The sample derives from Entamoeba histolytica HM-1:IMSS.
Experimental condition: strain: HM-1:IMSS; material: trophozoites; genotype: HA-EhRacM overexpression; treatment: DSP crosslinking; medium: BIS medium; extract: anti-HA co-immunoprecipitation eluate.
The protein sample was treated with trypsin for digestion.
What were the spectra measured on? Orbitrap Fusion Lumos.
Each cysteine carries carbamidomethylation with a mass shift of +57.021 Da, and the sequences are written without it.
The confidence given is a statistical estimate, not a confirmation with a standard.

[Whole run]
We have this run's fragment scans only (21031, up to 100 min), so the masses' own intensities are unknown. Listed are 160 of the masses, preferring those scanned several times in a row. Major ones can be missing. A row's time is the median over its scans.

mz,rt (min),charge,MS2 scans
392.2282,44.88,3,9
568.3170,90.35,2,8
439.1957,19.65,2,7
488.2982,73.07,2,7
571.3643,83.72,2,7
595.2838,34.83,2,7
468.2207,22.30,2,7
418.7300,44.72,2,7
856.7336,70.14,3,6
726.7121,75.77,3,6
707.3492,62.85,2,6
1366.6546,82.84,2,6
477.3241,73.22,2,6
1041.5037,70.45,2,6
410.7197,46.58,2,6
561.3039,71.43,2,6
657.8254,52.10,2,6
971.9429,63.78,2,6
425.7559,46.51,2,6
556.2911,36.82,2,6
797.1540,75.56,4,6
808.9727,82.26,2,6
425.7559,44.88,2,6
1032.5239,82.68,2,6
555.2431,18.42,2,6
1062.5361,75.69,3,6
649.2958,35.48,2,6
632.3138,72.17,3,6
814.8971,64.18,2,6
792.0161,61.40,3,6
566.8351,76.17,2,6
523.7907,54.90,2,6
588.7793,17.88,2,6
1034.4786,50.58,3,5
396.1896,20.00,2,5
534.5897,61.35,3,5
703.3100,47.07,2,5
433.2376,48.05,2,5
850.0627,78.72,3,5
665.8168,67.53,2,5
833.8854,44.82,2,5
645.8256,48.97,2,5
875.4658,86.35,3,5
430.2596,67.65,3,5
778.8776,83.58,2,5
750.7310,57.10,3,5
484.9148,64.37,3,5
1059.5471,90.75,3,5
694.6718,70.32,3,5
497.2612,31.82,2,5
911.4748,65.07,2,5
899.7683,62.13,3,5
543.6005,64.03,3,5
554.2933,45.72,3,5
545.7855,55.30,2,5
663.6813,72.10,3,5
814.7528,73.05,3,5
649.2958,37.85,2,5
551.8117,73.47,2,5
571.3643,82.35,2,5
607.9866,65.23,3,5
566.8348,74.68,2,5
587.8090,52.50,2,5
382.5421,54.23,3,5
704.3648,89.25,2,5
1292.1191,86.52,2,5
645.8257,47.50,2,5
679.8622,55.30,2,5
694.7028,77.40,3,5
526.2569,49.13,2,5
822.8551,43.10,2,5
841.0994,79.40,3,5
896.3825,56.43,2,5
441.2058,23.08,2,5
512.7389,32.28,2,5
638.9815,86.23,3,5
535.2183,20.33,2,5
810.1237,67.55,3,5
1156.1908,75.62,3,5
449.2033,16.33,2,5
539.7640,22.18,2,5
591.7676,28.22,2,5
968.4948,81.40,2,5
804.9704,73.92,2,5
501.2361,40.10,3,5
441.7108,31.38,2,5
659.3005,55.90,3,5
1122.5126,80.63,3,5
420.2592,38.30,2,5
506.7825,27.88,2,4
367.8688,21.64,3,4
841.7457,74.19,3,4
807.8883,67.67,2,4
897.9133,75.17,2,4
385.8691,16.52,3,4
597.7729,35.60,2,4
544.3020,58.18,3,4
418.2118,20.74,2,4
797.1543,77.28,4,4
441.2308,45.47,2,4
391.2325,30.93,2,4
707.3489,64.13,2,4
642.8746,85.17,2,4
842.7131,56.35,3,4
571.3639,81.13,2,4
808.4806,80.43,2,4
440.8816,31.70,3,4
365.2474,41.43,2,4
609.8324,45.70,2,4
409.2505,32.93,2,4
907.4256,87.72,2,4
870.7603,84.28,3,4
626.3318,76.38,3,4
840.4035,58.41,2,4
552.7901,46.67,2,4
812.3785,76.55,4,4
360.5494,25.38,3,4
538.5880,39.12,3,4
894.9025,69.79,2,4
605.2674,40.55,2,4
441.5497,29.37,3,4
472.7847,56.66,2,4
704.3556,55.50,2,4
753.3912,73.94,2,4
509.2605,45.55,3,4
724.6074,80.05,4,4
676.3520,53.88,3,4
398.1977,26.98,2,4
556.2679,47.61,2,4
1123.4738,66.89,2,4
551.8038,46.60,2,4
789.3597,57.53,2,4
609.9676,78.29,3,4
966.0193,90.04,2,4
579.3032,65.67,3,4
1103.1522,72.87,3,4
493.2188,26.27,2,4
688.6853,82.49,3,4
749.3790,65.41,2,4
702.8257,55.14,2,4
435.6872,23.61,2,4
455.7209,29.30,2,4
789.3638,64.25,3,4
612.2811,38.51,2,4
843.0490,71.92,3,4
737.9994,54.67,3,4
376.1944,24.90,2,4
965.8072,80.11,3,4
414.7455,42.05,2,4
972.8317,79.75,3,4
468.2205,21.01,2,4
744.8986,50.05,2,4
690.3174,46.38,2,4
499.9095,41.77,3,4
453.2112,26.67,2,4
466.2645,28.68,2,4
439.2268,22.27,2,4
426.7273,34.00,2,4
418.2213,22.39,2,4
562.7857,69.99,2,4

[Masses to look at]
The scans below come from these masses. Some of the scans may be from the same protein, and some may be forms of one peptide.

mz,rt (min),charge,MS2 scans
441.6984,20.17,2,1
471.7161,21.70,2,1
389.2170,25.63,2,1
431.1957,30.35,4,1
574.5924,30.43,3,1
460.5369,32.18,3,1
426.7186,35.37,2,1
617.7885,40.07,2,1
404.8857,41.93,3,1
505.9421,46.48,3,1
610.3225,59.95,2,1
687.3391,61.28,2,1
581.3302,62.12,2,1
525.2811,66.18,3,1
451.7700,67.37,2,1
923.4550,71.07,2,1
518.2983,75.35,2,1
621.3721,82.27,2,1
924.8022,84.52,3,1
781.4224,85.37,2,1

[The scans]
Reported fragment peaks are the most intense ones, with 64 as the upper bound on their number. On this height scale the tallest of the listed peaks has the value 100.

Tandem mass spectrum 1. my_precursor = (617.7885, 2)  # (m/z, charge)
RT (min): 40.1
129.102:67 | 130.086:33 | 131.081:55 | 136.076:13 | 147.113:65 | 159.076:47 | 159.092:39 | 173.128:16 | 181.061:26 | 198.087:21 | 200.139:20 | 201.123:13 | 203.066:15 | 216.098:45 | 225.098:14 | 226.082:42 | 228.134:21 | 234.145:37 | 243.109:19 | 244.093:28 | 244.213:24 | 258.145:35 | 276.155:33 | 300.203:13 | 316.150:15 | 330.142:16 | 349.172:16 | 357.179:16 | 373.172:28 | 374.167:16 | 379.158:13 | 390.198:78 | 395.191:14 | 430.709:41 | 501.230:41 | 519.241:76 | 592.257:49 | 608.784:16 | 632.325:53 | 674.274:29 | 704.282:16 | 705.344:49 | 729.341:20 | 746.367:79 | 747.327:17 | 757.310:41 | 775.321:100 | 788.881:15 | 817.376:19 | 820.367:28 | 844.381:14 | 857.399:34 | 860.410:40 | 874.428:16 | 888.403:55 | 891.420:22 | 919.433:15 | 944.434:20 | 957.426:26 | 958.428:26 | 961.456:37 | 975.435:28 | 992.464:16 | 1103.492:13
Peptide call: QNTWINEDSK (0.99)
From: TLDc domain-containing protein (EHI_161900, C4M6N3)
Ions assigned: 147.113 -> y1; 234.145 -> y2; 349.172 -> y3; 592.257 -> y5; 705.344 -> y6; 891.420 -> y7; 992.464 -> y8; 243.109 -> b2; 129.102 -> y1-18; 130.086 -> y1-17; 975.435 -> y8-17; 225.098 -> b2-18; 226.082 -> b2-17; 608.784 -> precursor-18(2+); 357.179 -> int INE; 159.092 -> immonium W
Further peaks fit a co-eluting peptide: ASDERDTLSQNLENEK (3+, m/z 616.96): 159.076 -> b2; 276.155 -> y2; 390.198 -> y3; 519.241 -> y4; 632.325 -> y5; 674.274 -> b6; 746.367 -> y6; 775.321 -> b7; 874.428 -> y7; 888.403 -> b8; 961.456 -> y8; 1103.492 -> b10

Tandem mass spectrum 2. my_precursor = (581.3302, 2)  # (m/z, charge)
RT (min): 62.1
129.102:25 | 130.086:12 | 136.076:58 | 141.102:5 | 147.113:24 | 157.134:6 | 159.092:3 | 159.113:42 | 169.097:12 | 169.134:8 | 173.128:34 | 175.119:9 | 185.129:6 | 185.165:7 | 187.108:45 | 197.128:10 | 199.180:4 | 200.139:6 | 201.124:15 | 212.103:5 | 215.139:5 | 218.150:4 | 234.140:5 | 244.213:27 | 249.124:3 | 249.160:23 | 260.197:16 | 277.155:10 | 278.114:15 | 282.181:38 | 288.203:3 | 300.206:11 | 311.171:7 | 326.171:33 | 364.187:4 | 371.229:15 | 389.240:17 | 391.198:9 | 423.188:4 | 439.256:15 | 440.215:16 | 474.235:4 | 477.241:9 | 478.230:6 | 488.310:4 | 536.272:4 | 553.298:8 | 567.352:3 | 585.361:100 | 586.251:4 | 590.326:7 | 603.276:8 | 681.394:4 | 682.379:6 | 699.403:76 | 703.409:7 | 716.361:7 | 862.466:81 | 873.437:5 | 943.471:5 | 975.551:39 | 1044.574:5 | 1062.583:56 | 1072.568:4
Peptide call: VSLYNPVELK (0.99)
From: Signal peptidase complex subunit 2 (EHI_051790, C4LY73)
Ions assigned: 147.113 -> y1; 260.197 -> y2; 389.240 -> y3; 488.310 -> y4; 585.361 -> y5; 699.403 -> y6; 862.466 -> y7; 975.551 -> y8; 1062.583 -> y9; 187.108 -> b2; 129.102 -> y1-18; 130.086 -> y1-17; 371.229 -> y3-18; 567.352 -> y5-18; 681.394 -> y6-18; 682.379 -> y6-17; 1044.574 -> y9-18; 169.097 -> b2-18; 282.181 -> b3-18; 159.113 -> a2; 169.134 -> int PV-28; 173.128 -> int SL-28; 197.128 -> int PV; 201.124 -> int SL; 212.103 -> int NP; 249.160 -> int LY-28; 277.155 -> int LY; 278.114 -> int YN; 311.171 -> int NPV; 326.171 -> int PVE; 364.187 -> int SLY; 391.198 -> int LYN; 439.256 -> int PVEL; 440.215 -> int NPVE; 474.235 -> int YNPV; 478.230 -> int SLYN; 136.076 -> immonium Y
Further peaks fit a co-eluting peptide: LDKGSIDDVVLIGGSTR (3+, m/z 582.32): 175.119 -> y1; 477.241 -> y5; 590.326 -> y6; 703.409 -> y7; 943.471 -> b9

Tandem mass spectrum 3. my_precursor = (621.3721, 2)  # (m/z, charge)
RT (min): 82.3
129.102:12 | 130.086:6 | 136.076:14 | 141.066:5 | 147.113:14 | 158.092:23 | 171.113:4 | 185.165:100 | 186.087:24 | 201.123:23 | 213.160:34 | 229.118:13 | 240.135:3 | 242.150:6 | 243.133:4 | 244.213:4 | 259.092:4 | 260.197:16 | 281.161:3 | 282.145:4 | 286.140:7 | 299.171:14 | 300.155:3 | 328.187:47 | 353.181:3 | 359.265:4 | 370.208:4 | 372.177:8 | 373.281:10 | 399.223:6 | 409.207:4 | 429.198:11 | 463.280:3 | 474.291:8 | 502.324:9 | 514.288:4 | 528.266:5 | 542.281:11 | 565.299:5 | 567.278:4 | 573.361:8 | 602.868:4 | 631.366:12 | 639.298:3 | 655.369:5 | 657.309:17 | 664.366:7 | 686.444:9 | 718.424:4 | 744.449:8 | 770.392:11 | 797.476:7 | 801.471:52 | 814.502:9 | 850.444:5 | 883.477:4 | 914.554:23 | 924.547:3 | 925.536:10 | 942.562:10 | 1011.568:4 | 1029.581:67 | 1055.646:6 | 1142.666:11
Peptide call: VLDLGLEEILK (0.99)
From: Signal peptidase complex subunit 2 (EHI_051790, C4LY73)
Ions assigned: 147.113 -> y1; 260.197 -> y2; 373.281 -> y3; 502.324 -> y4; 631.366 -> y5; 744.449 -> y6; 801.471 -> y7; 914.554 -> y8; 1029.581 -> y9; 1142.666 -> y10; 213.160 -> b2; 328.187 -> b3; 129.102 -> y1-18; 130.086 -> y1-17; 1011.568 -> y9-18; 185.165 -> a2; 171.113 -> int LG; 243.133 -> int LE; 259.092 -> int EE; 282.145 -> int GLE-18; 286.140 -> int DLG; 300.155 -> int GLE; 372.177 -> int LEE; 399.223 -> int LDLG; 429.198 -> int GLEE
Further peaks fit a co-eluting peptide: DLYWVGVFDK (2+, m/z 621.31): 229.118 -> b2; 409.207 -> y3; 565.299 -> y5; 664.366 -> y6; 850.444 -> y7

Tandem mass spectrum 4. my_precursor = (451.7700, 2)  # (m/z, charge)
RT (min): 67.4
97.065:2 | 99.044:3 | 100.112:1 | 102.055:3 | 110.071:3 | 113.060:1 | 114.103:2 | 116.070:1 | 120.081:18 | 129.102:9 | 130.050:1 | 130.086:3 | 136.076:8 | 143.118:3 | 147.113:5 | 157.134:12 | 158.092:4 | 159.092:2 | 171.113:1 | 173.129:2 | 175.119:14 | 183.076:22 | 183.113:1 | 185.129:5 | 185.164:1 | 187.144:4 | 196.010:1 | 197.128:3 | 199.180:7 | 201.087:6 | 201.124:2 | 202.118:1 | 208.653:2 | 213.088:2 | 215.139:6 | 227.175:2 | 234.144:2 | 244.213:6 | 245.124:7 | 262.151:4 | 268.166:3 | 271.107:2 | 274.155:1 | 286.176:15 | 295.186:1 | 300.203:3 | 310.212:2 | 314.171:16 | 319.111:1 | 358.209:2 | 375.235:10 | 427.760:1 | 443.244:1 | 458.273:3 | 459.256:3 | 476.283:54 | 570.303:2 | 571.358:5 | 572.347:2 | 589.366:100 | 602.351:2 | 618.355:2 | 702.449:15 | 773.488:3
Peptide call: [Acetyl]-SAIITLSR (0.99)
From: Aminoacyl-histidine dipeptidase, putative (EHI_127280, C4LX00)
Ions assigned: 175.119 -> y1; 262.151 -> y2; 375.235 -> y3; 476.283 -> y4; 589.366 -> y5; 295.186 -> y5(2+); 702.449 -> y6; 773.488 -> y7; 130.050 -> b1; 201.087 -> b2; 314.171 -> b3; 158.092 -> y1-17; 245.124 -> y2-17; 358.209 -> y3-17; 458.273 -> y4-18; 459.256 -> y4-17; 571.358 -> y5-18; 183.076 -> b2-18; 102.055 -> a1; 286.176 -> a3; 157.134 -> int AI-28; 173.129 -> int LS-28; 183.113 -> int LS-18; 185.129 -> int AI; 187.144 -> int IT-28; 197.128 -> int IT-18; 199.180 -> int II-28; 201.124 -> int LS; 215.139 -> int IT; 227.175 -> int II

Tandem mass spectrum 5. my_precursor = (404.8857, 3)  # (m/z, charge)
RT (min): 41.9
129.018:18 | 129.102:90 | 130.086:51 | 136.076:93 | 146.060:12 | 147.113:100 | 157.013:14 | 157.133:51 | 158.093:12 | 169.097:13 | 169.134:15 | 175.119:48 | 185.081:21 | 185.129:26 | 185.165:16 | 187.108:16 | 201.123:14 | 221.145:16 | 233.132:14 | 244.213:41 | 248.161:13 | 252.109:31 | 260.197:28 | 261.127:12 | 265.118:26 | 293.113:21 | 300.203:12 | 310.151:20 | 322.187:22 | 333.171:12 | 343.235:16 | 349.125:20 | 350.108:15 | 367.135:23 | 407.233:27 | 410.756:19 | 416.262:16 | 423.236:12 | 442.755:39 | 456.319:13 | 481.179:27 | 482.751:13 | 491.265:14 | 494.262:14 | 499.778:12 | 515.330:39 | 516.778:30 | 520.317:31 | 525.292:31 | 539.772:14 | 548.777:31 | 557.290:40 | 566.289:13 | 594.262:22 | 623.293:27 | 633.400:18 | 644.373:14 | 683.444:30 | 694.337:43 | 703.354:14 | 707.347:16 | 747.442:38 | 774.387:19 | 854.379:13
Peptide call: VDNHNIIM[Oxidation]IK (0.99)
From: TLDc domain-containing protein (EHI_161900, C4M6N3)
Ions assigned: 147.113 -> y1; 260.197 -> y2; 407.233 -> y3; 520.317 -> y4; 633.400 -> y5; 747.442 -> y6; 442.755 -> y7(2+); 499.778 -> y8(2+); 557.290 -> y9(2+); 129.102 -> y1-18; 130.086 -> y1-17; 343.235 -> y3-64; 456.319 -> y4-64; 683.444 -> y6-64; 410.756 -> y7-64(2+); 491.265 -> y8-17(2+); 525.292 -> y9-64(2+); 548.777 -> y9-17(2+); 187.108 -> a2; 367.135 -> int DNH; 481.179 -> int DNHN
Further peaks fit a co-eluting peptide: ATHIPAGPVAHYEVR (4+, m/z 405.22): 175.119 -> y1; 310.151 -> b3; 423.236 -> b4; 566.289 -> y4; 703.354 -> y5; 774.387 -> y6

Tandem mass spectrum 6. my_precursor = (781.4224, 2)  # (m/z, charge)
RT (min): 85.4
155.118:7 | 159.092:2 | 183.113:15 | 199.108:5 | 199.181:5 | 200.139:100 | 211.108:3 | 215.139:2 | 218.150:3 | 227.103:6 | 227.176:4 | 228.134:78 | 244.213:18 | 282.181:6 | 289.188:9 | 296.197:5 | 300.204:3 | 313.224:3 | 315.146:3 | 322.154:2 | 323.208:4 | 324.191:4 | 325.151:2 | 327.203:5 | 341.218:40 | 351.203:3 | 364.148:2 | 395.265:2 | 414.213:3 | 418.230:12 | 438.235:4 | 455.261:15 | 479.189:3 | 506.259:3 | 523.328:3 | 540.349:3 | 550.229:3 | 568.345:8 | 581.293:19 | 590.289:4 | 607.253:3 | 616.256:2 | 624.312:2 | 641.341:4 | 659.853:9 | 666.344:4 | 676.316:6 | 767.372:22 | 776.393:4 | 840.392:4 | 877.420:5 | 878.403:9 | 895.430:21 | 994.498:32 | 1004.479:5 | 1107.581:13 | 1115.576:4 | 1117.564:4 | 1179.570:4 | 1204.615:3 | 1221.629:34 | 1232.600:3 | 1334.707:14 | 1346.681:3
Peptide call: NLINIVQWYEAAK (0.99)
From: CDP-diacylglycerol--inositol 3-phosphatidyltransferase (EHI_069630, C4LWQ0)
Ions assigned: 218.150 -> y2; 289.188 -> y3; 418.230 -> y4; 581.293 -> y5; 767.372 -> y6; 895.430 -> y7; 994.498 -> y8; 1107.581 -> y9; 1221.629 -> y10; 1334.707 -> y11; 228.134 -> b2; 341.218 -> b3; 455.261 -> b4; 568.345 -> b5; 877.420 -> y7-18; 878.403 -> y7-17; 211.108 -> b2-17; 323.208 -> b3-18; 324.191 -> b3-17; 438.235 -> b4-17; 200.139 -> a2; 313.224 -> a3; 540.349 -> a5; 199.181 -> int LI-28; 227.176 -> int LI; 315.146 -> int QW; 327.203 -> int NIV; 364.148 -> int YEA; 414.213 -> int VQW; 479.189 -> int WYE; 550.229 -> int WYEA; 607.253 -> int QWYE; 159.092 -> immonium W

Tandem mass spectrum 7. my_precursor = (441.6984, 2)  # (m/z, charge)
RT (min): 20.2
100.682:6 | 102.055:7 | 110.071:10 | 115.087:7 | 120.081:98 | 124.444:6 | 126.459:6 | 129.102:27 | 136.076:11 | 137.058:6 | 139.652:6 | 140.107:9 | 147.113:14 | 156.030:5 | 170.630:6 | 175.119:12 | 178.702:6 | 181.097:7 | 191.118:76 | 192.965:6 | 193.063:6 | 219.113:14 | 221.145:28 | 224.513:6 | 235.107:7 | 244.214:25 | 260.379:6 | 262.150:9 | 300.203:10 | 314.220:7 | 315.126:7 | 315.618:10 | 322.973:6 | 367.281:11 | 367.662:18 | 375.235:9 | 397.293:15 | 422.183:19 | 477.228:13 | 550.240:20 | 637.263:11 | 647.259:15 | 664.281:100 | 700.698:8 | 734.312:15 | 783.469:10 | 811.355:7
Peptide call: AFNQCSR (0.99)
From: CDP-diacylglycerol--inositol 3-phosphatidyltransferase (EHI_069630, C4LWQ0)
Ions assigned: 175.119 -> y1; 262.150 -> y2; 422.183 -> y3; 550.240 -> y4; 664.281 -> y5; 811.355 -> y6; 219.113 -> b2; 647.259 -> y5-17; 191.118 -> a2; 120.081 -> immonium F

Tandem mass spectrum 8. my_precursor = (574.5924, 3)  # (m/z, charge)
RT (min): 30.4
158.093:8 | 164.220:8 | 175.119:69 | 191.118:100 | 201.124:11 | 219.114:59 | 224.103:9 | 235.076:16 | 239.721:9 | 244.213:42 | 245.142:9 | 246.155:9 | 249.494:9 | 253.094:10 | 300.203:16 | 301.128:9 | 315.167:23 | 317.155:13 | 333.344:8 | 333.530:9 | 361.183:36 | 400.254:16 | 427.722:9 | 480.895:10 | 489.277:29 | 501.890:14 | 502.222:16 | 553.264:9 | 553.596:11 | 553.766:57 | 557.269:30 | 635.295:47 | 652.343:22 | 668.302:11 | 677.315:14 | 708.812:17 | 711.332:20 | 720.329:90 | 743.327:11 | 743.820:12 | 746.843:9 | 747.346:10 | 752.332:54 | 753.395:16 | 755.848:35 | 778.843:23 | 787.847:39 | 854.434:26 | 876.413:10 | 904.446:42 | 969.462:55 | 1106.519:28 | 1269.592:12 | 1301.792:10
Peptide call: FASM[Oxidation]YHDTTYKGER (0.99)
From: TLDc domain-containing protein (EHI_161900, C4M6N3)
Ions assigned: 175.119 -> y1; 361.183 -> y3; 489.277 -> y4; 245.142 -> y4(2+); 652.343 -> y5; 753.395 -> y6; 854.434 -> y7; 427.722 -> y7(2+); 969.462 -> y8; 1106.519 -> y9; 553.766 -> y9(2+); 1269.592 -> y10; 635.295 -> y10(2+); 708.812 -> y11(2+); 752.332 -> y12(2+); 501.890 -> y12(3+); 787.847 -> y13(2+); 219.114 -> b2; 158.093 -> y1-17; 720.329 -> y12-64(2+); 743.327 -> y12-18(2+); 743.820 -> y12-17(2+); 755.848 -> y13-64(2+); 778.843 -> y13-18(2+); 191.118 -> a2; 235.076 -> int SM[Oxidation]; 253.094 -> int HD; 301.128 -> int YH; 315.167 -> int KGE; 502.222 -> y12(3+)+i

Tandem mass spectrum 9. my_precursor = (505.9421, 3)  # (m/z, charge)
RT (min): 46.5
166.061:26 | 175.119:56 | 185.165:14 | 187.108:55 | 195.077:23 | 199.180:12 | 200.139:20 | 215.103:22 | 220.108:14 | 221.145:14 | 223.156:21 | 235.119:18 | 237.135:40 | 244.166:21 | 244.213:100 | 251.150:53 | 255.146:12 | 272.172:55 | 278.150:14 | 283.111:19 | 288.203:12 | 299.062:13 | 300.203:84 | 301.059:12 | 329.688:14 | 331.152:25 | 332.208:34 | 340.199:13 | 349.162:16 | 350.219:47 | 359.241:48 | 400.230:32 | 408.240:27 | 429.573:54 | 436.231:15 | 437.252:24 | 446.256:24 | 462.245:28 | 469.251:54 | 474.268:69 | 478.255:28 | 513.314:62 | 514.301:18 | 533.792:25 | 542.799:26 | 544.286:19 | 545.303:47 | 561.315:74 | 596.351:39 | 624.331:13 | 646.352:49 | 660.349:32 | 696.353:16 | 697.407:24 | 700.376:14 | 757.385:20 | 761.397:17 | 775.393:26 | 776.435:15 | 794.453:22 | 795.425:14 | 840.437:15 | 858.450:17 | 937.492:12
Peptide call: NPHLVPPTM[Oxidation]IQPR (0.99)
From: TLDc domain-containing protein (EHI_161900, C4M6N3)
Ions assigned: 175.119 -> y1; 272.172 -> y2; 400.230 -> y3; 513.314 -> y4; 660.349 -> y5; 761.397 -> y6; 858.450 -> y7; 478.255 -> y8(2+); 349.162 -> b3; 462.245 -> b4; 561.315 -> b5; 329.688 -> b6(2+); 255.146 -> y2-17; 596.351 -> y5-64; 794.453 -> y7-64; 840.437 -> y7-18; 937.492 -> y8-18; 446.256 -> y8-64(2+); 469.251 -> y8-18(2+); 195.077 -> b2-17; 331.152 -> b3-18; 544.286 -> b5-17; 350.219 -> int HLV

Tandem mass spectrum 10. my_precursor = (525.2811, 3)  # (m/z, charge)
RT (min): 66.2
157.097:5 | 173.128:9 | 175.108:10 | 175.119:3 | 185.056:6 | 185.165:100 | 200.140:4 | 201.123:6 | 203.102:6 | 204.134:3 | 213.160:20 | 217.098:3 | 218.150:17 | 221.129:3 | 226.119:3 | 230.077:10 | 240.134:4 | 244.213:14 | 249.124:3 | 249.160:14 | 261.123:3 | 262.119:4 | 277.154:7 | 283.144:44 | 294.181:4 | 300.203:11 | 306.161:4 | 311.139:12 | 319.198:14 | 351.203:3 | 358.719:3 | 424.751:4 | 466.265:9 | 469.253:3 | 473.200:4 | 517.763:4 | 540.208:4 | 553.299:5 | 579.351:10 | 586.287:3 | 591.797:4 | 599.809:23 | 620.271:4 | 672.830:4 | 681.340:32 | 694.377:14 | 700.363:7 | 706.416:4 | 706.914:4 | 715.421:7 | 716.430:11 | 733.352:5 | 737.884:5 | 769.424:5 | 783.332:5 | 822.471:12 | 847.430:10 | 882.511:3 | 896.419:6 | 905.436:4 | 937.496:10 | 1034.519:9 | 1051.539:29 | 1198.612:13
Peptide call: VIYFNDKDLFTAK (0.99)
From: TLDc domain-containing protein (EHI_161900, C4M6N3)
Ions assigned: 218.150 -> y2; 319.198 -> y3; 466.265 -> y4; 579.351 -> y5; 694.377 -> y6; 822.471 -> y7; 937.496 -> y8; 469.253 -> y8(2+); 1051.539 -> y9; 1198.612 -> y10; 599.809 -> y10(2+); 681.340 -> y11(2+); 737.884 -> y12(2+); 213.160 -> b2; 200.140 -> y2-18; 201.123 -> y2-17; 1034.519 -> y9-17; 517.763 -> y9-17(2+); 672.830 -> y11-17(2+); 185.165 -> a2; 221.129 -> int FT-28; 230.077 -> int ND; 249.124 -> int FT; 249.160 -> int IY-28; 262.119 -> int FN; 277.154 -> int IY; 283.144 -> int YF-28; 311.139 -> int YF; 473.200 -> int NDKD; 540.208 -> int YFND

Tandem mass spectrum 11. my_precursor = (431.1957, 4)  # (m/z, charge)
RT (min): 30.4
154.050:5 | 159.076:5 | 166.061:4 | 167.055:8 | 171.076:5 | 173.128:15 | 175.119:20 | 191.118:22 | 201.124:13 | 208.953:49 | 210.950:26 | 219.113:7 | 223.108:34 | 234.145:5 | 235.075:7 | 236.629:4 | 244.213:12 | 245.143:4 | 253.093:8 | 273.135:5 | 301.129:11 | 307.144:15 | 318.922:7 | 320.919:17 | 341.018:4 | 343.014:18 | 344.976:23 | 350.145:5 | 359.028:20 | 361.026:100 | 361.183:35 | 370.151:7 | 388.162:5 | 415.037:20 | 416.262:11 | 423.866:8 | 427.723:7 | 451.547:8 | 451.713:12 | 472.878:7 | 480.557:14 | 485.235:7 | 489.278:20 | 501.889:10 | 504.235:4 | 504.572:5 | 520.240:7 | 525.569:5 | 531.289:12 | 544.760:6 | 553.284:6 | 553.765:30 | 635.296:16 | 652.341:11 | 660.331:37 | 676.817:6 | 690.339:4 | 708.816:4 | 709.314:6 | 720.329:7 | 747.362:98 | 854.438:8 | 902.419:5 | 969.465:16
Same neutral mass as scan 8, in a different charge state and at about the same time. Shared peaks include scan 8's y5, y7, y7(2+), y8, y9(2+), y10(2+), y11(2+) and y12(3+).
Peptide call: FASM[Oxidation]YHDTTYKGER (0.99)
From: TLDc domain-containing protein (EHI_161900, C4M6N3)
Ions assigned: 175.119 -> y1; 361.183 -> y3; 489.278 -> y4; 245.143 -> y4(2+); 652.341 -> y5; 854.438 -> y7; 427.723 -> y7(2+); 969.465 -> y8; 485.235 -> y8(2+); 553.765 -> y9(2+); 635.296 -> y10(2+); 423.866 -> y10(3+); 708.816 -> y11(2+); 472.878 -> y11(3+); 501.889 -> y12(3+); 525.569 -> y13(3+); 219.113 -> b2; 236.629 -> y4-17(2+); 544.760 -> y9-18(2+); 676.817 -> y11-64(2+); 191.118 -> a2; 709.314 -> y11(2+)+i
Further peaks fit a co-eluting peptide: SYHPDHFVCK (3+, m/z 430.53): 307.144 -> y2; 388.162 -> b3; 553.284 -> y4; 690.339 -> y5; 902.419 -> y7

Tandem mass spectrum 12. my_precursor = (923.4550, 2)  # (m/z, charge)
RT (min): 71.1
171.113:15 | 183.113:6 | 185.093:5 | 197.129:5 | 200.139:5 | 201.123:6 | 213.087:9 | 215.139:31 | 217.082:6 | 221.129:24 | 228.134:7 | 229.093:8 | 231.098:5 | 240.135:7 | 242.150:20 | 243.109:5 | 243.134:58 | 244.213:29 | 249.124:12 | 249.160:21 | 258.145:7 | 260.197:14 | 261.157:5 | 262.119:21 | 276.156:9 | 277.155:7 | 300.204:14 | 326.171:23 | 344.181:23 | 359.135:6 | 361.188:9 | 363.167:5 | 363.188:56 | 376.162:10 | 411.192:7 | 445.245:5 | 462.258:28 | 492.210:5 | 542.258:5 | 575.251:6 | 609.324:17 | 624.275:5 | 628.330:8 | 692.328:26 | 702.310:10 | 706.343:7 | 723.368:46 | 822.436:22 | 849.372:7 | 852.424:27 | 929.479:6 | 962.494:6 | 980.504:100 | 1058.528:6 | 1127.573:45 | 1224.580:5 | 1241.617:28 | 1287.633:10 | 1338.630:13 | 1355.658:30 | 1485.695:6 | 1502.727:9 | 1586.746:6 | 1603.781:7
Peptide call: IETFNNFGTVNFVSEK (0.99)
From: TLDc domain-containing protein (EHI_161900, C4M6N3)
Ions assigned: 276.156 -> y2; 363.188 -> y3; 462.258 -> y4; 609.324 -> y5; 723.368 -> y6; 822.436 -> y7; 980.504 -> y9; 1127.573 -> y10; 1241.617 -> y11; 1355.658 -> y12; 1502.727 -> y13; 1603.781 -> y14; 243.134 -> b2; 344.181 -> b3; 258.145 -> y2-18; 706.343 -> y6-17; 962.494 -> y9-18; 1224.580 -> y11-17; 1338.630 -> y12-17; 1485.695 -> y13-17; 1586.746 -> y14-17; 326.171 -> b3-18; 702.310 -> b6-17; 849.372 -> b7-17; 215.139 -> a2; 183.113 -> int TV-18; 201.123 -> int TV; 213.087 -> int ET-18; 217.082 -> int SE; 221.129 -> int TF-28; 229.093 -> int NN; 231.098 -> int ET; 249.124 -> int TF; 262.119 -> int FN; 361.188 -> int VNF; 363.167 -> int TFN; 376.162 -> int FNN; 492.210 -> int ETFN

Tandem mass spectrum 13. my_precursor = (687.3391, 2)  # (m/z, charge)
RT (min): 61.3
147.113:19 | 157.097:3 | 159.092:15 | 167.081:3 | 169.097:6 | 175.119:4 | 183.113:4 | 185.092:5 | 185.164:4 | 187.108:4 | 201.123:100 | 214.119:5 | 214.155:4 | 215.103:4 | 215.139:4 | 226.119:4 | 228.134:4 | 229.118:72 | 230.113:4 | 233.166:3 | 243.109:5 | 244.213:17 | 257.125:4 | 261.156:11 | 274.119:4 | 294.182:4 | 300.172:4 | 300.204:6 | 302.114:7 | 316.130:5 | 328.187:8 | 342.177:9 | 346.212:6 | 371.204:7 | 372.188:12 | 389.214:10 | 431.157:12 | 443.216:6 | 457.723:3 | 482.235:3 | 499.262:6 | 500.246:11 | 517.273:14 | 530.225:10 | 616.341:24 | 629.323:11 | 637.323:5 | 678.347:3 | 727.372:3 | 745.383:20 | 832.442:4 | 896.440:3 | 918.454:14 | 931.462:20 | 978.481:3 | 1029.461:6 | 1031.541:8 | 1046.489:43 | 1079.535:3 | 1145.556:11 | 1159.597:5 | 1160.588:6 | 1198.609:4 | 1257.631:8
Peptide call: DLVDWEVQQNK (0.99)
From: CDP-diacylglycerol--inositol 3-phosphatidyltransferase (EHI_069630, C4LWQ0)
Ions assigned: 147.113 -> y1; 261.156 -> y2; 389.214 -> y3; 517.273 -> y4; 616.341 -> y5; 745.383 -> y6; 931.462 -> y7; 1046.489 -> y8; 1145.556 -> y9; 229.118 -> b2; 328.187 -> b3; 443.216 -> b4; 371.204 -> y3-18; 372.188 -> y3-17; 499.262 -> y4-18; 500.246 -> y4-17; 727.372 -> y6-18; 457.723 -> y7-17(2+); 1029.461 -> y8-17; 201.123 -> a2; 187.108 -> int VD-28; 215.103 -> int VD; 228.134 -> int VQ; 243.109 -> int QN; 257.125 -> int QQ; 274.119 -> int DW-28; 302.114 -> int DW; 316.130 -> int WE; 431.157 -> int DWE; 530.225 -> int VDWE; 159.092 -> immonium W

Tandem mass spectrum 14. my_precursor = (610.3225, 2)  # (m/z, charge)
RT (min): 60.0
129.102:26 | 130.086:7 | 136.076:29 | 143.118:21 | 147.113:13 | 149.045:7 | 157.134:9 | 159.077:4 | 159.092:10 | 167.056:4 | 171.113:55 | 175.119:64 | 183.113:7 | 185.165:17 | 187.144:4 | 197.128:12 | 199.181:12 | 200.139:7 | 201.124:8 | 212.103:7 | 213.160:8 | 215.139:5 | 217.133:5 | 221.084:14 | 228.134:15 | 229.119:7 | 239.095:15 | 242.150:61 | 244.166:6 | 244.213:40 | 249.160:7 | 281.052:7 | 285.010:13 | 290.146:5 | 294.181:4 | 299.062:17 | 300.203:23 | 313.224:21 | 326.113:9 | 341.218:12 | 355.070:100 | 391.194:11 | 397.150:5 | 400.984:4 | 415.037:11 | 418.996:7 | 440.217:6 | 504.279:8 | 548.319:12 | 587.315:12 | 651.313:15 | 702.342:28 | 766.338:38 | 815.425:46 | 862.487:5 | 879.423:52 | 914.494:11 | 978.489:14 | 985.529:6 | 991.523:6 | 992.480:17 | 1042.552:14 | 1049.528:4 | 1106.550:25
Peptide call: LGAVLDM[Oxidation]ITDR (0.99)
From: CDP-diacylglycerol--inositol 3-phosphatidyltransferase (EHI_069630, C4LWQ0)
Ions assigned: 175.119 -> y1; 290.146 -> y2; 391.194 -> y3; 504.279 -> y4; 651.313 -> y5; 766.338 -> y6; 879.423 -> y7; 440.217 -> y7(2+); 978.489 -> y8; 1049.528 -> y9; 1106.550 -> y10; 171.113 -> b2; 242.150 -> b3; 341.218 -> b4; 587.315 -> y5-64; 702.342 -> y6-64; 815.425 -> y7-64; 914.494 -> y8-64; 985.529 -> y9-64; 1042.552 -> y10-64; 143.118 -> a2; 313.224 -> a4; 228.134 -> int GAV

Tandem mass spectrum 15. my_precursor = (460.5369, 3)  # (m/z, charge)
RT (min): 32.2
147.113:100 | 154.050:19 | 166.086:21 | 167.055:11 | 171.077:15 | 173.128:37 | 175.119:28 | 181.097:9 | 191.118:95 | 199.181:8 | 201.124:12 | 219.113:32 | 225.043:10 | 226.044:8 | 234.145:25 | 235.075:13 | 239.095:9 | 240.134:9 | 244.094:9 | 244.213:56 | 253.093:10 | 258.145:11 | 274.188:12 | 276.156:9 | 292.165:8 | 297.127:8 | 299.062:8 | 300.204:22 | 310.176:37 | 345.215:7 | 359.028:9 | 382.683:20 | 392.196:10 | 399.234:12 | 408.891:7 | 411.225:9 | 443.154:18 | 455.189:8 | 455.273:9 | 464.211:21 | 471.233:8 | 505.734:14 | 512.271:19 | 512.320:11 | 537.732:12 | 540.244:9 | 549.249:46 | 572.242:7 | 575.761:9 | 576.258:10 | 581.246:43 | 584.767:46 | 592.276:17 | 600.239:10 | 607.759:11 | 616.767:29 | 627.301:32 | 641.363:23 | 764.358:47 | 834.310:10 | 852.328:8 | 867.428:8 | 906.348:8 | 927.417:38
Against scan 11, this peptide measures about 342.16 Da lighter. The peaks in common include that scan's b2. Shifted by that mass, divided by the ion's charge: that scan's y4 to 147.113 (y1 here), y5 to 310.176 (y2 here), y7 to 512.271 (y4 here), y8 to 627.301 (y5 here), y9(2+) to 382.683 (y6(2+) here).
Peptide call: FASM[Oxidation]YHDTTYK (0.99)
From: TLDc domain-containing protein (EHI_161900, C4M6N3)
Ions assigned: 147.113 -> y1; 310.176 -> y2; 411.225 -> y3; 512.271 -> y4; 627.301 -> y5; 764.358 -> y6; 382.683 -> y6(2+); 927.417 -> y7; 464.211 -> y7(2+); 537.732 -> y8(2+); 581.246 -> y9(2+); 616.767 -> y10(2+); 219.113 -> b2; 292.165 -> y2-18; 505.734 -> y8-64(2+); 549.249 -> y9-64(2+); 572.242 -> y9-18(2+); 584.767 -> y10-64(2+); 607.759 -> y10-18(2+); 191.118 -> a2; 235.075 -> int SM[Oxidation]; 253.093 -> int HD; 455.189 -> int HDTT

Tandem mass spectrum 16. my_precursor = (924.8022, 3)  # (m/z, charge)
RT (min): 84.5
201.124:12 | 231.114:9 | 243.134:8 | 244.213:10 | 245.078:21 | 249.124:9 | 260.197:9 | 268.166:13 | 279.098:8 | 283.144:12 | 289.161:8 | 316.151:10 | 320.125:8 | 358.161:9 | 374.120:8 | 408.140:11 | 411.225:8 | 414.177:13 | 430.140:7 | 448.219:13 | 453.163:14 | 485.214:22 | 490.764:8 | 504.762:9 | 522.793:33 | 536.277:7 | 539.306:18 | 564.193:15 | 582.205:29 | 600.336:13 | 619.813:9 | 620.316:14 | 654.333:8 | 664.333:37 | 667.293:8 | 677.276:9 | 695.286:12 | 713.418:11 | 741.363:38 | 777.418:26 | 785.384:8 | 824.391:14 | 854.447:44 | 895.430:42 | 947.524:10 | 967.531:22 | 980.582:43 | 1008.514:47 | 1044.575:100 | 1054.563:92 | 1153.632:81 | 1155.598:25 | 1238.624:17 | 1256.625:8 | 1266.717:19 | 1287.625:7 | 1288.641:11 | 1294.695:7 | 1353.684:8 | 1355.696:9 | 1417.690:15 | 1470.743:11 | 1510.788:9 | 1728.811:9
Peptide call: FEHAPIEALFTVDEEPGLLGAM[Oxidation]ELK (0.99)
From: Aminoacyl-histidine dipeptidase, putative (EHI_127280, C4LX00)
Ions assigned: 260.197 -> y2; 536.277 -> y4; 664.333 -> y6; 777.418 -> y7; 947.524 -> y9; 1044.575 -> y10; 522.793 -> y10(2+); 1417.690 -> y13; 414.177 -> b3; 485.214 -> b4; 824.391 -> b7; 895.430 -> b8; 448.219 -> b8(2+); 1008.514 -> b9; 504.762 -> b9(2+); 1256.625 -> b11; 1355.696 -> b12; 1728.811 -> b15; 600.336 -> y6-64; 713.418 -> y7-64; 980.582 -> y10-64; 1353.684 -> y13-64; 1238.624 -> b11-18; 619.813 -> b11-18(2+); 249.124 -> a2; 201.124 -> int TV; 243.134 -> int IE; 245.078 -> int DE; 268.166 -> int PGL; 316.151 -> int TVD; 374.120 -> int DEE; 411.225 -> int APIE

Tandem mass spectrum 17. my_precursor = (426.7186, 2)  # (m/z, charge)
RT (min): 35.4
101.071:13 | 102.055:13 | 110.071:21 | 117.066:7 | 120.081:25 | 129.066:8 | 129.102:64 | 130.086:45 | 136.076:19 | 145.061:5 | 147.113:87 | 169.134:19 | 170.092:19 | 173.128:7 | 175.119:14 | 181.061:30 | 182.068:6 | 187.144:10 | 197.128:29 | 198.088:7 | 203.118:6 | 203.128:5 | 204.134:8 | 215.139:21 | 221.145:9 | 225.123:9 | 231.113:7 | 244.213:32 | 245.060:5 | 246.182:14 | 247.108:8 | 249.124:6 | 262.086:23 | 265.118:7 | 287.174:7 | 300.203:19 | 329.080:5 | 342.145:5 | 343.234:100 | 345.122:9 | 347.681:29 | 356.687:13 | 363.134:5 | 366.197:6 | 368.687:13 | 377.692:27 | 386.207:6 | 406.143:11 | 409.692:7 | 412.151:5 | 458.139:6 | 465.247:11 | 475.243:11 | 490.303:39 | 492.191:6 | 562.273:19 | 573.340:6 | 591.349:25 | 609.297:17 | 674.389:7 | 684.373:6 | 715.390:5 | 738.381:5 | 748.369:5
Peptide call: NM[Oxidation]TFPVK (0.99)
From: Aminoacyl-histidine dipeptidase, putative (EHI_127280, C4LX00)
Ions assigned: 147.113 -> y1; 246.182 -> y2; 343.234 -> y3; 490.303 -> y4; 591.349 -> y5; 738.381 -> y6; 262.086 -> b2; 363.134 -> b3; 129.102 -> y1-18; 130.086 -> y1-17; 573.340 -> y5-18; 287.174 -> y5-18(2+); 674.389 -> y6-64; 198.088 -> b2-64; 245.060 -> b2-17; 345.122 -> b3-18; 492.191 -> b4-18; 120.081 -> immonium F

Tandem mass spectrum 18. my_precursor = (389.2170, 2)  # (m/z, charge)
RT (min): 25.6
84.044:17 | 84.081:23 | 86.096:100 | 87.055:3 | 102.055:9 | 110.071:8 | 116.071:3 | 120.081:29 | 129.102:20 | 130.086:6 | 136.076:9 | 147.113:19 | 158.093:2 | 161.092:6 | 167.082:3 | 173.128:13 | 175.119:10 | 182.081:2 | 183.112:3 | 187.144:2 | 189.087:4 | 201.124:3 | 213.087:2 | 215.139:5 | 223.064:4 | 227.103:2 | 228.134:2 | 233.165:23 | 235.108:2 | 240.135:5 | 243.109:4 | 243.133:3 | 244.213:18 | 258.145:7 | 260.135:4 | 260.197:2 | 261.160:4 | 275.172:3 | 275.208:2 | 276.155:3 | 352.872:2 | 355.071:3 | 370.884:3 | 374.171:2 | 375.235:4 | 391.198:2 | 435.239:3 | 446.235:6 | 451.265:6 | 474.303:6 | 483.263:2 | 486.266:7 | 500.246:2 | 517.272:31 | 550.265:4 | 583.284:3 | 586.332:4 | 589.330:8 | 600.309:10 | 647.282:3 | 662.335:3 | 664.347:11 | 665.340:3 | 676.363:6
Peptide call: LFAGNQK (0.85)
From: TLDc domain-containing protein (EHI_161900, C4M6N3)
Ions assigned: 147.113 -> y1; 275.172 -> y2; 446.235 -> y4; 517.272 -> y5; 664.347 -> y6; 261.160 -> b2; 129.102 -> y1-18; 130.086 -> y1-17; 258.145 -> y2-17; 500.246 -> y5-17; 233.165 -> a2; 243.109 -> int NQ; 84.044 -> immonium Q-17; 84.081 -> immonium K-17; 86.096 -> immonium L/I; 87.055 -> immonium N; 120.081 -> immonium F

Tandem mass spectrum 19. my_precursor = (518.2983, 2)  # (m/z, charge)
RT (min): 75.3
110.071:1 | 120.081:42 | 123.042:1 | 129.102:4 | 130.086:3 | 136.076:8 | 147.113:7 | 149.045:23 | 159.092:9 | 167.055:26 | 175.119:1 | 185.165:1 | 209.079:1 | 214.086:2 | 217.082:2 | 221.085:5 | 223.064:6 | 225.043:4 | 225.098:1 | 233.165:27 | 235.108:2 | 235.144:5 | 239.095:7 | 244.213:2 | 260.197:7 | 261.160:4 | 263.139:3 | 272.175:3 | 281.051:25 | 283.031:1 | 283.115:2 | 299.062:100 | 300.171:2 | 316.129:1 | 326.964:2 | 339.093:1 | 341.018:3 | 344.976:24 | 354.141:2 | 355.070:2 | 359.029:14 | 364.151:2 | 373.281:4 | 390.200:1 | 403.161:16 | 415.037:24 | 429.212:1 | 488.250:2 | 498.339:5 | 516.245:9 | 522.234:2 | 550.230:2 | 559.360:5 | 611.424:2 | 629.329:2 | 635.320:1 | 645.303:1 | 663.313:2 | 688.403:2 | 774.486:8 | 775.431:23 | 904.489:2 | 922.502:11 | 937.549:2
Peptide call: LFSEWILK (0.99)
From: Aminoacyl-histidine dipeptidase, putative (EHI_127280, C4LX00)
Ions assigned: 147.113 -> y1; 260.197 -> y2; 373.281 -> y3; 559.360 -> y4; 688.403 -> y5; 775.431 -> y6; 922.502 -> y7; 261.160 -> b2; 663.313 -> b5; 129.102 -> y1-18; 130.086 -> y1-17; 904.489 -> y7-18; 645.303 -> b5-18; 233.165 -> a2; 635.320 -> a5; 364.151 -> int FSE; 403.161 -> int SEW; 429.212 -> int EWI; 516.245 -> int SEWI; 550.230 -> int FSEW; 120.081 -> immonium F; 159.092 -> immonium W

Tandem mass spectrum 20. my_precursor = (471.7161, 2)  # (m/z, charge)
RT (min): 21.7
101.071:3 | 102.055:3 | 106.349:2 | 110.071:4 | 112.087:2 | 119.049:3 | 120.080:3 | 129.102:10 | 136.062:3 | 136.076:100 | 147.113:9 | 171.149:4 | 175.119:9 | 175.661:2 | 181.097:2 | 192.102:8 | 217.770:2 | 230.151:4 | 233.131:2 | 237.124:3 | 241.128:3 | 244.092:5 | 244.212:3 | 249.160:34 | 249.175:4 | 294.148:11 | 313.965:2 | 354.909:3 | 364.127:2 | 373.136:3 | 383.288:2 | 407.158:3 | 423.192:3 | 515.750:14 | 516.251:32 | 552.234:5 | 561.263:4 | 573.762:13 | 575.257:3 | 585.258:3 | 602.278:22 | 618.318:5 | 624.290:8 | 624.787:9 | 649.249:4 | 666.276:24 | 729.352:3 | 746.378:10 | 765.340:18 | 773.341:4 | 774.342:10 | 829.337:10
Peptide call: LYNEEM[Oxidation]K (0.99)
From: Aminoacyl-histidine dipeptidase, putative (EHI_127280, C4LX00)
Ions assigned: 147.113 -> y1; 294.148 -> y2; 423.192 -> y3; 552.234 -> y4; 666.276 -> y5; 829.337 -> y6; 129.102 -> y1-18; 230.151 -> y2-64; 602.278 -> y5-64; 649.249 -> y5-17; 765.340 -> y6-64; 249.160 -> a2; 244.092 -> int NE; 373.136 -> int NEE; 407.158 -> int YNE; 102.055 -> immonium E; 136.076 -> immonium Y

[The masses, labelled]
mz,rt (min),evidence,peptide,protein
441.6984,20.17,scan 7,AFNQCSR,CDP-diacylglycerol--inositol 3-phosphatidyltransferase (C4LWQ0)
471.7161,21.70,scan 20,LYNEEM[Oxidation]K,"Aminoacyl-histidine dipeptidase, putative (C4LX00)"
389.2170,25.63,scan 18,LFAGNQK,TLDc domain-containing protein (C4M6N3)
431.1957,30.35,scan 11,FASM[Oxidation]YHDTTYKGER,TLDc domain-containing protein (C4M6N3)
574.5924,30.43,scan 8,FASM[Oxidation]YHDTTYKGER,TLDc domain-containing protein (C4M6N3)
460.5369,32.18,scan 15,FASM[Oxidation]YHDTTYK,TLDc domain-containing protein (C4M6N3)
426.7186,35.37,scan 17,NM[Oxidation]TFPVK,"Aminoacyl-histidine dipeptidase, putative (C4LX00)"
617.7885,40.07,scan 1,QNTWINEDSK,TLDc domain-containing protein (C4M6N3)
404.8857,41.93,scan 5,VDNHNIIM[Oxidation]IK,TLDc domain-containing protein (C4M6N3)
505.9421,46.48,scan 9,NPHLVPPTM[Oxidation]IQPR,TLDc domain-containing protein (C4M6N3)
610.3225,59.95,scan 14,LGAVLDM[Oxidation]ITDR,CDP-diacylglycerol--inositol 3-phosphatidyltransferase (C4LWQ0)
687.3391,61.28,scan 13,DLVDWEVQQNK,CDP-diacylglycerol--inositol 3-phosphatidyltransferase (C4LWQ0)
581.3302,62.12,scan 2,VSLYNPVELK,Signal peptidase complex subunit 2 (C4LY73)
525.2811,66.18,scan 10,VIYFNDKDLFTAK,TLDc domain-containing protein (C4M6N3)
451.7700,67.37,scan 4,[Acetyl]-SAIITLSR,"Aminoacyl-histidine dipeptidase, putative (C4LX00)"
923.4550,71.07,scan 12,IETFNNFGTVNFVSEK,TLDc domain-containing protein (C4M6N3)
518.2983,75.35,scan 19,LFSEWILK,"Aminoacyl-histidine dipeptidase, putative (C4LX00)"
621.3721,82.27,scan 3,VLDLGLEEILK,Signal peptidase complex subunit 2 (C4LY73)
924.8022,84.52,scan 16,FEHAPIEALFTVDEEPGLLGAM[Oxidation]ELK,"Aminoacyl-histidine dipeptidase, putative (C4LX00)"
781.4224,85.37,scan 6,NLINIVQWYEAAK,CDP-diacylglycerol--inositol 3-phosphatidyltransferase (C4LWQ0)

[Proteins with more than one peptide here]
- Scans 1, 5, 8, 9, 10, 11, 12, 15 and 18: 8 peptides of TLDc domain-containing protein (EHI_161900, C4M6N3). These scans cover residues 11-26, 105-117, 152-161, 169-191 and 219-239 of its 252 residues.
- Scans 2 and 3: 2 peptides of Signal peptidase complex subunit 2 (EHI_051790, C4LY73). These scans cover residues 11-20 and 22-32 of its 165 residues.
- Scans 4, 16, 17, 19 and 20: 5 peptides of Aminoacyl-histidine dipeptidase, putative (EHI_127280, C4LX00). These scans cover residues 2-9, 48-55, 150-174, 207-213 and 438-444 of its 505 residues.
- Scans 6, 7, 13 and 14: 4 peptides of CDP-diacylglycerol--inositol 3-phosphatidyltransferase (EHI_069630, C4LWQ0). These scans cover residues 54-71 and 189-212 of its 214 residues.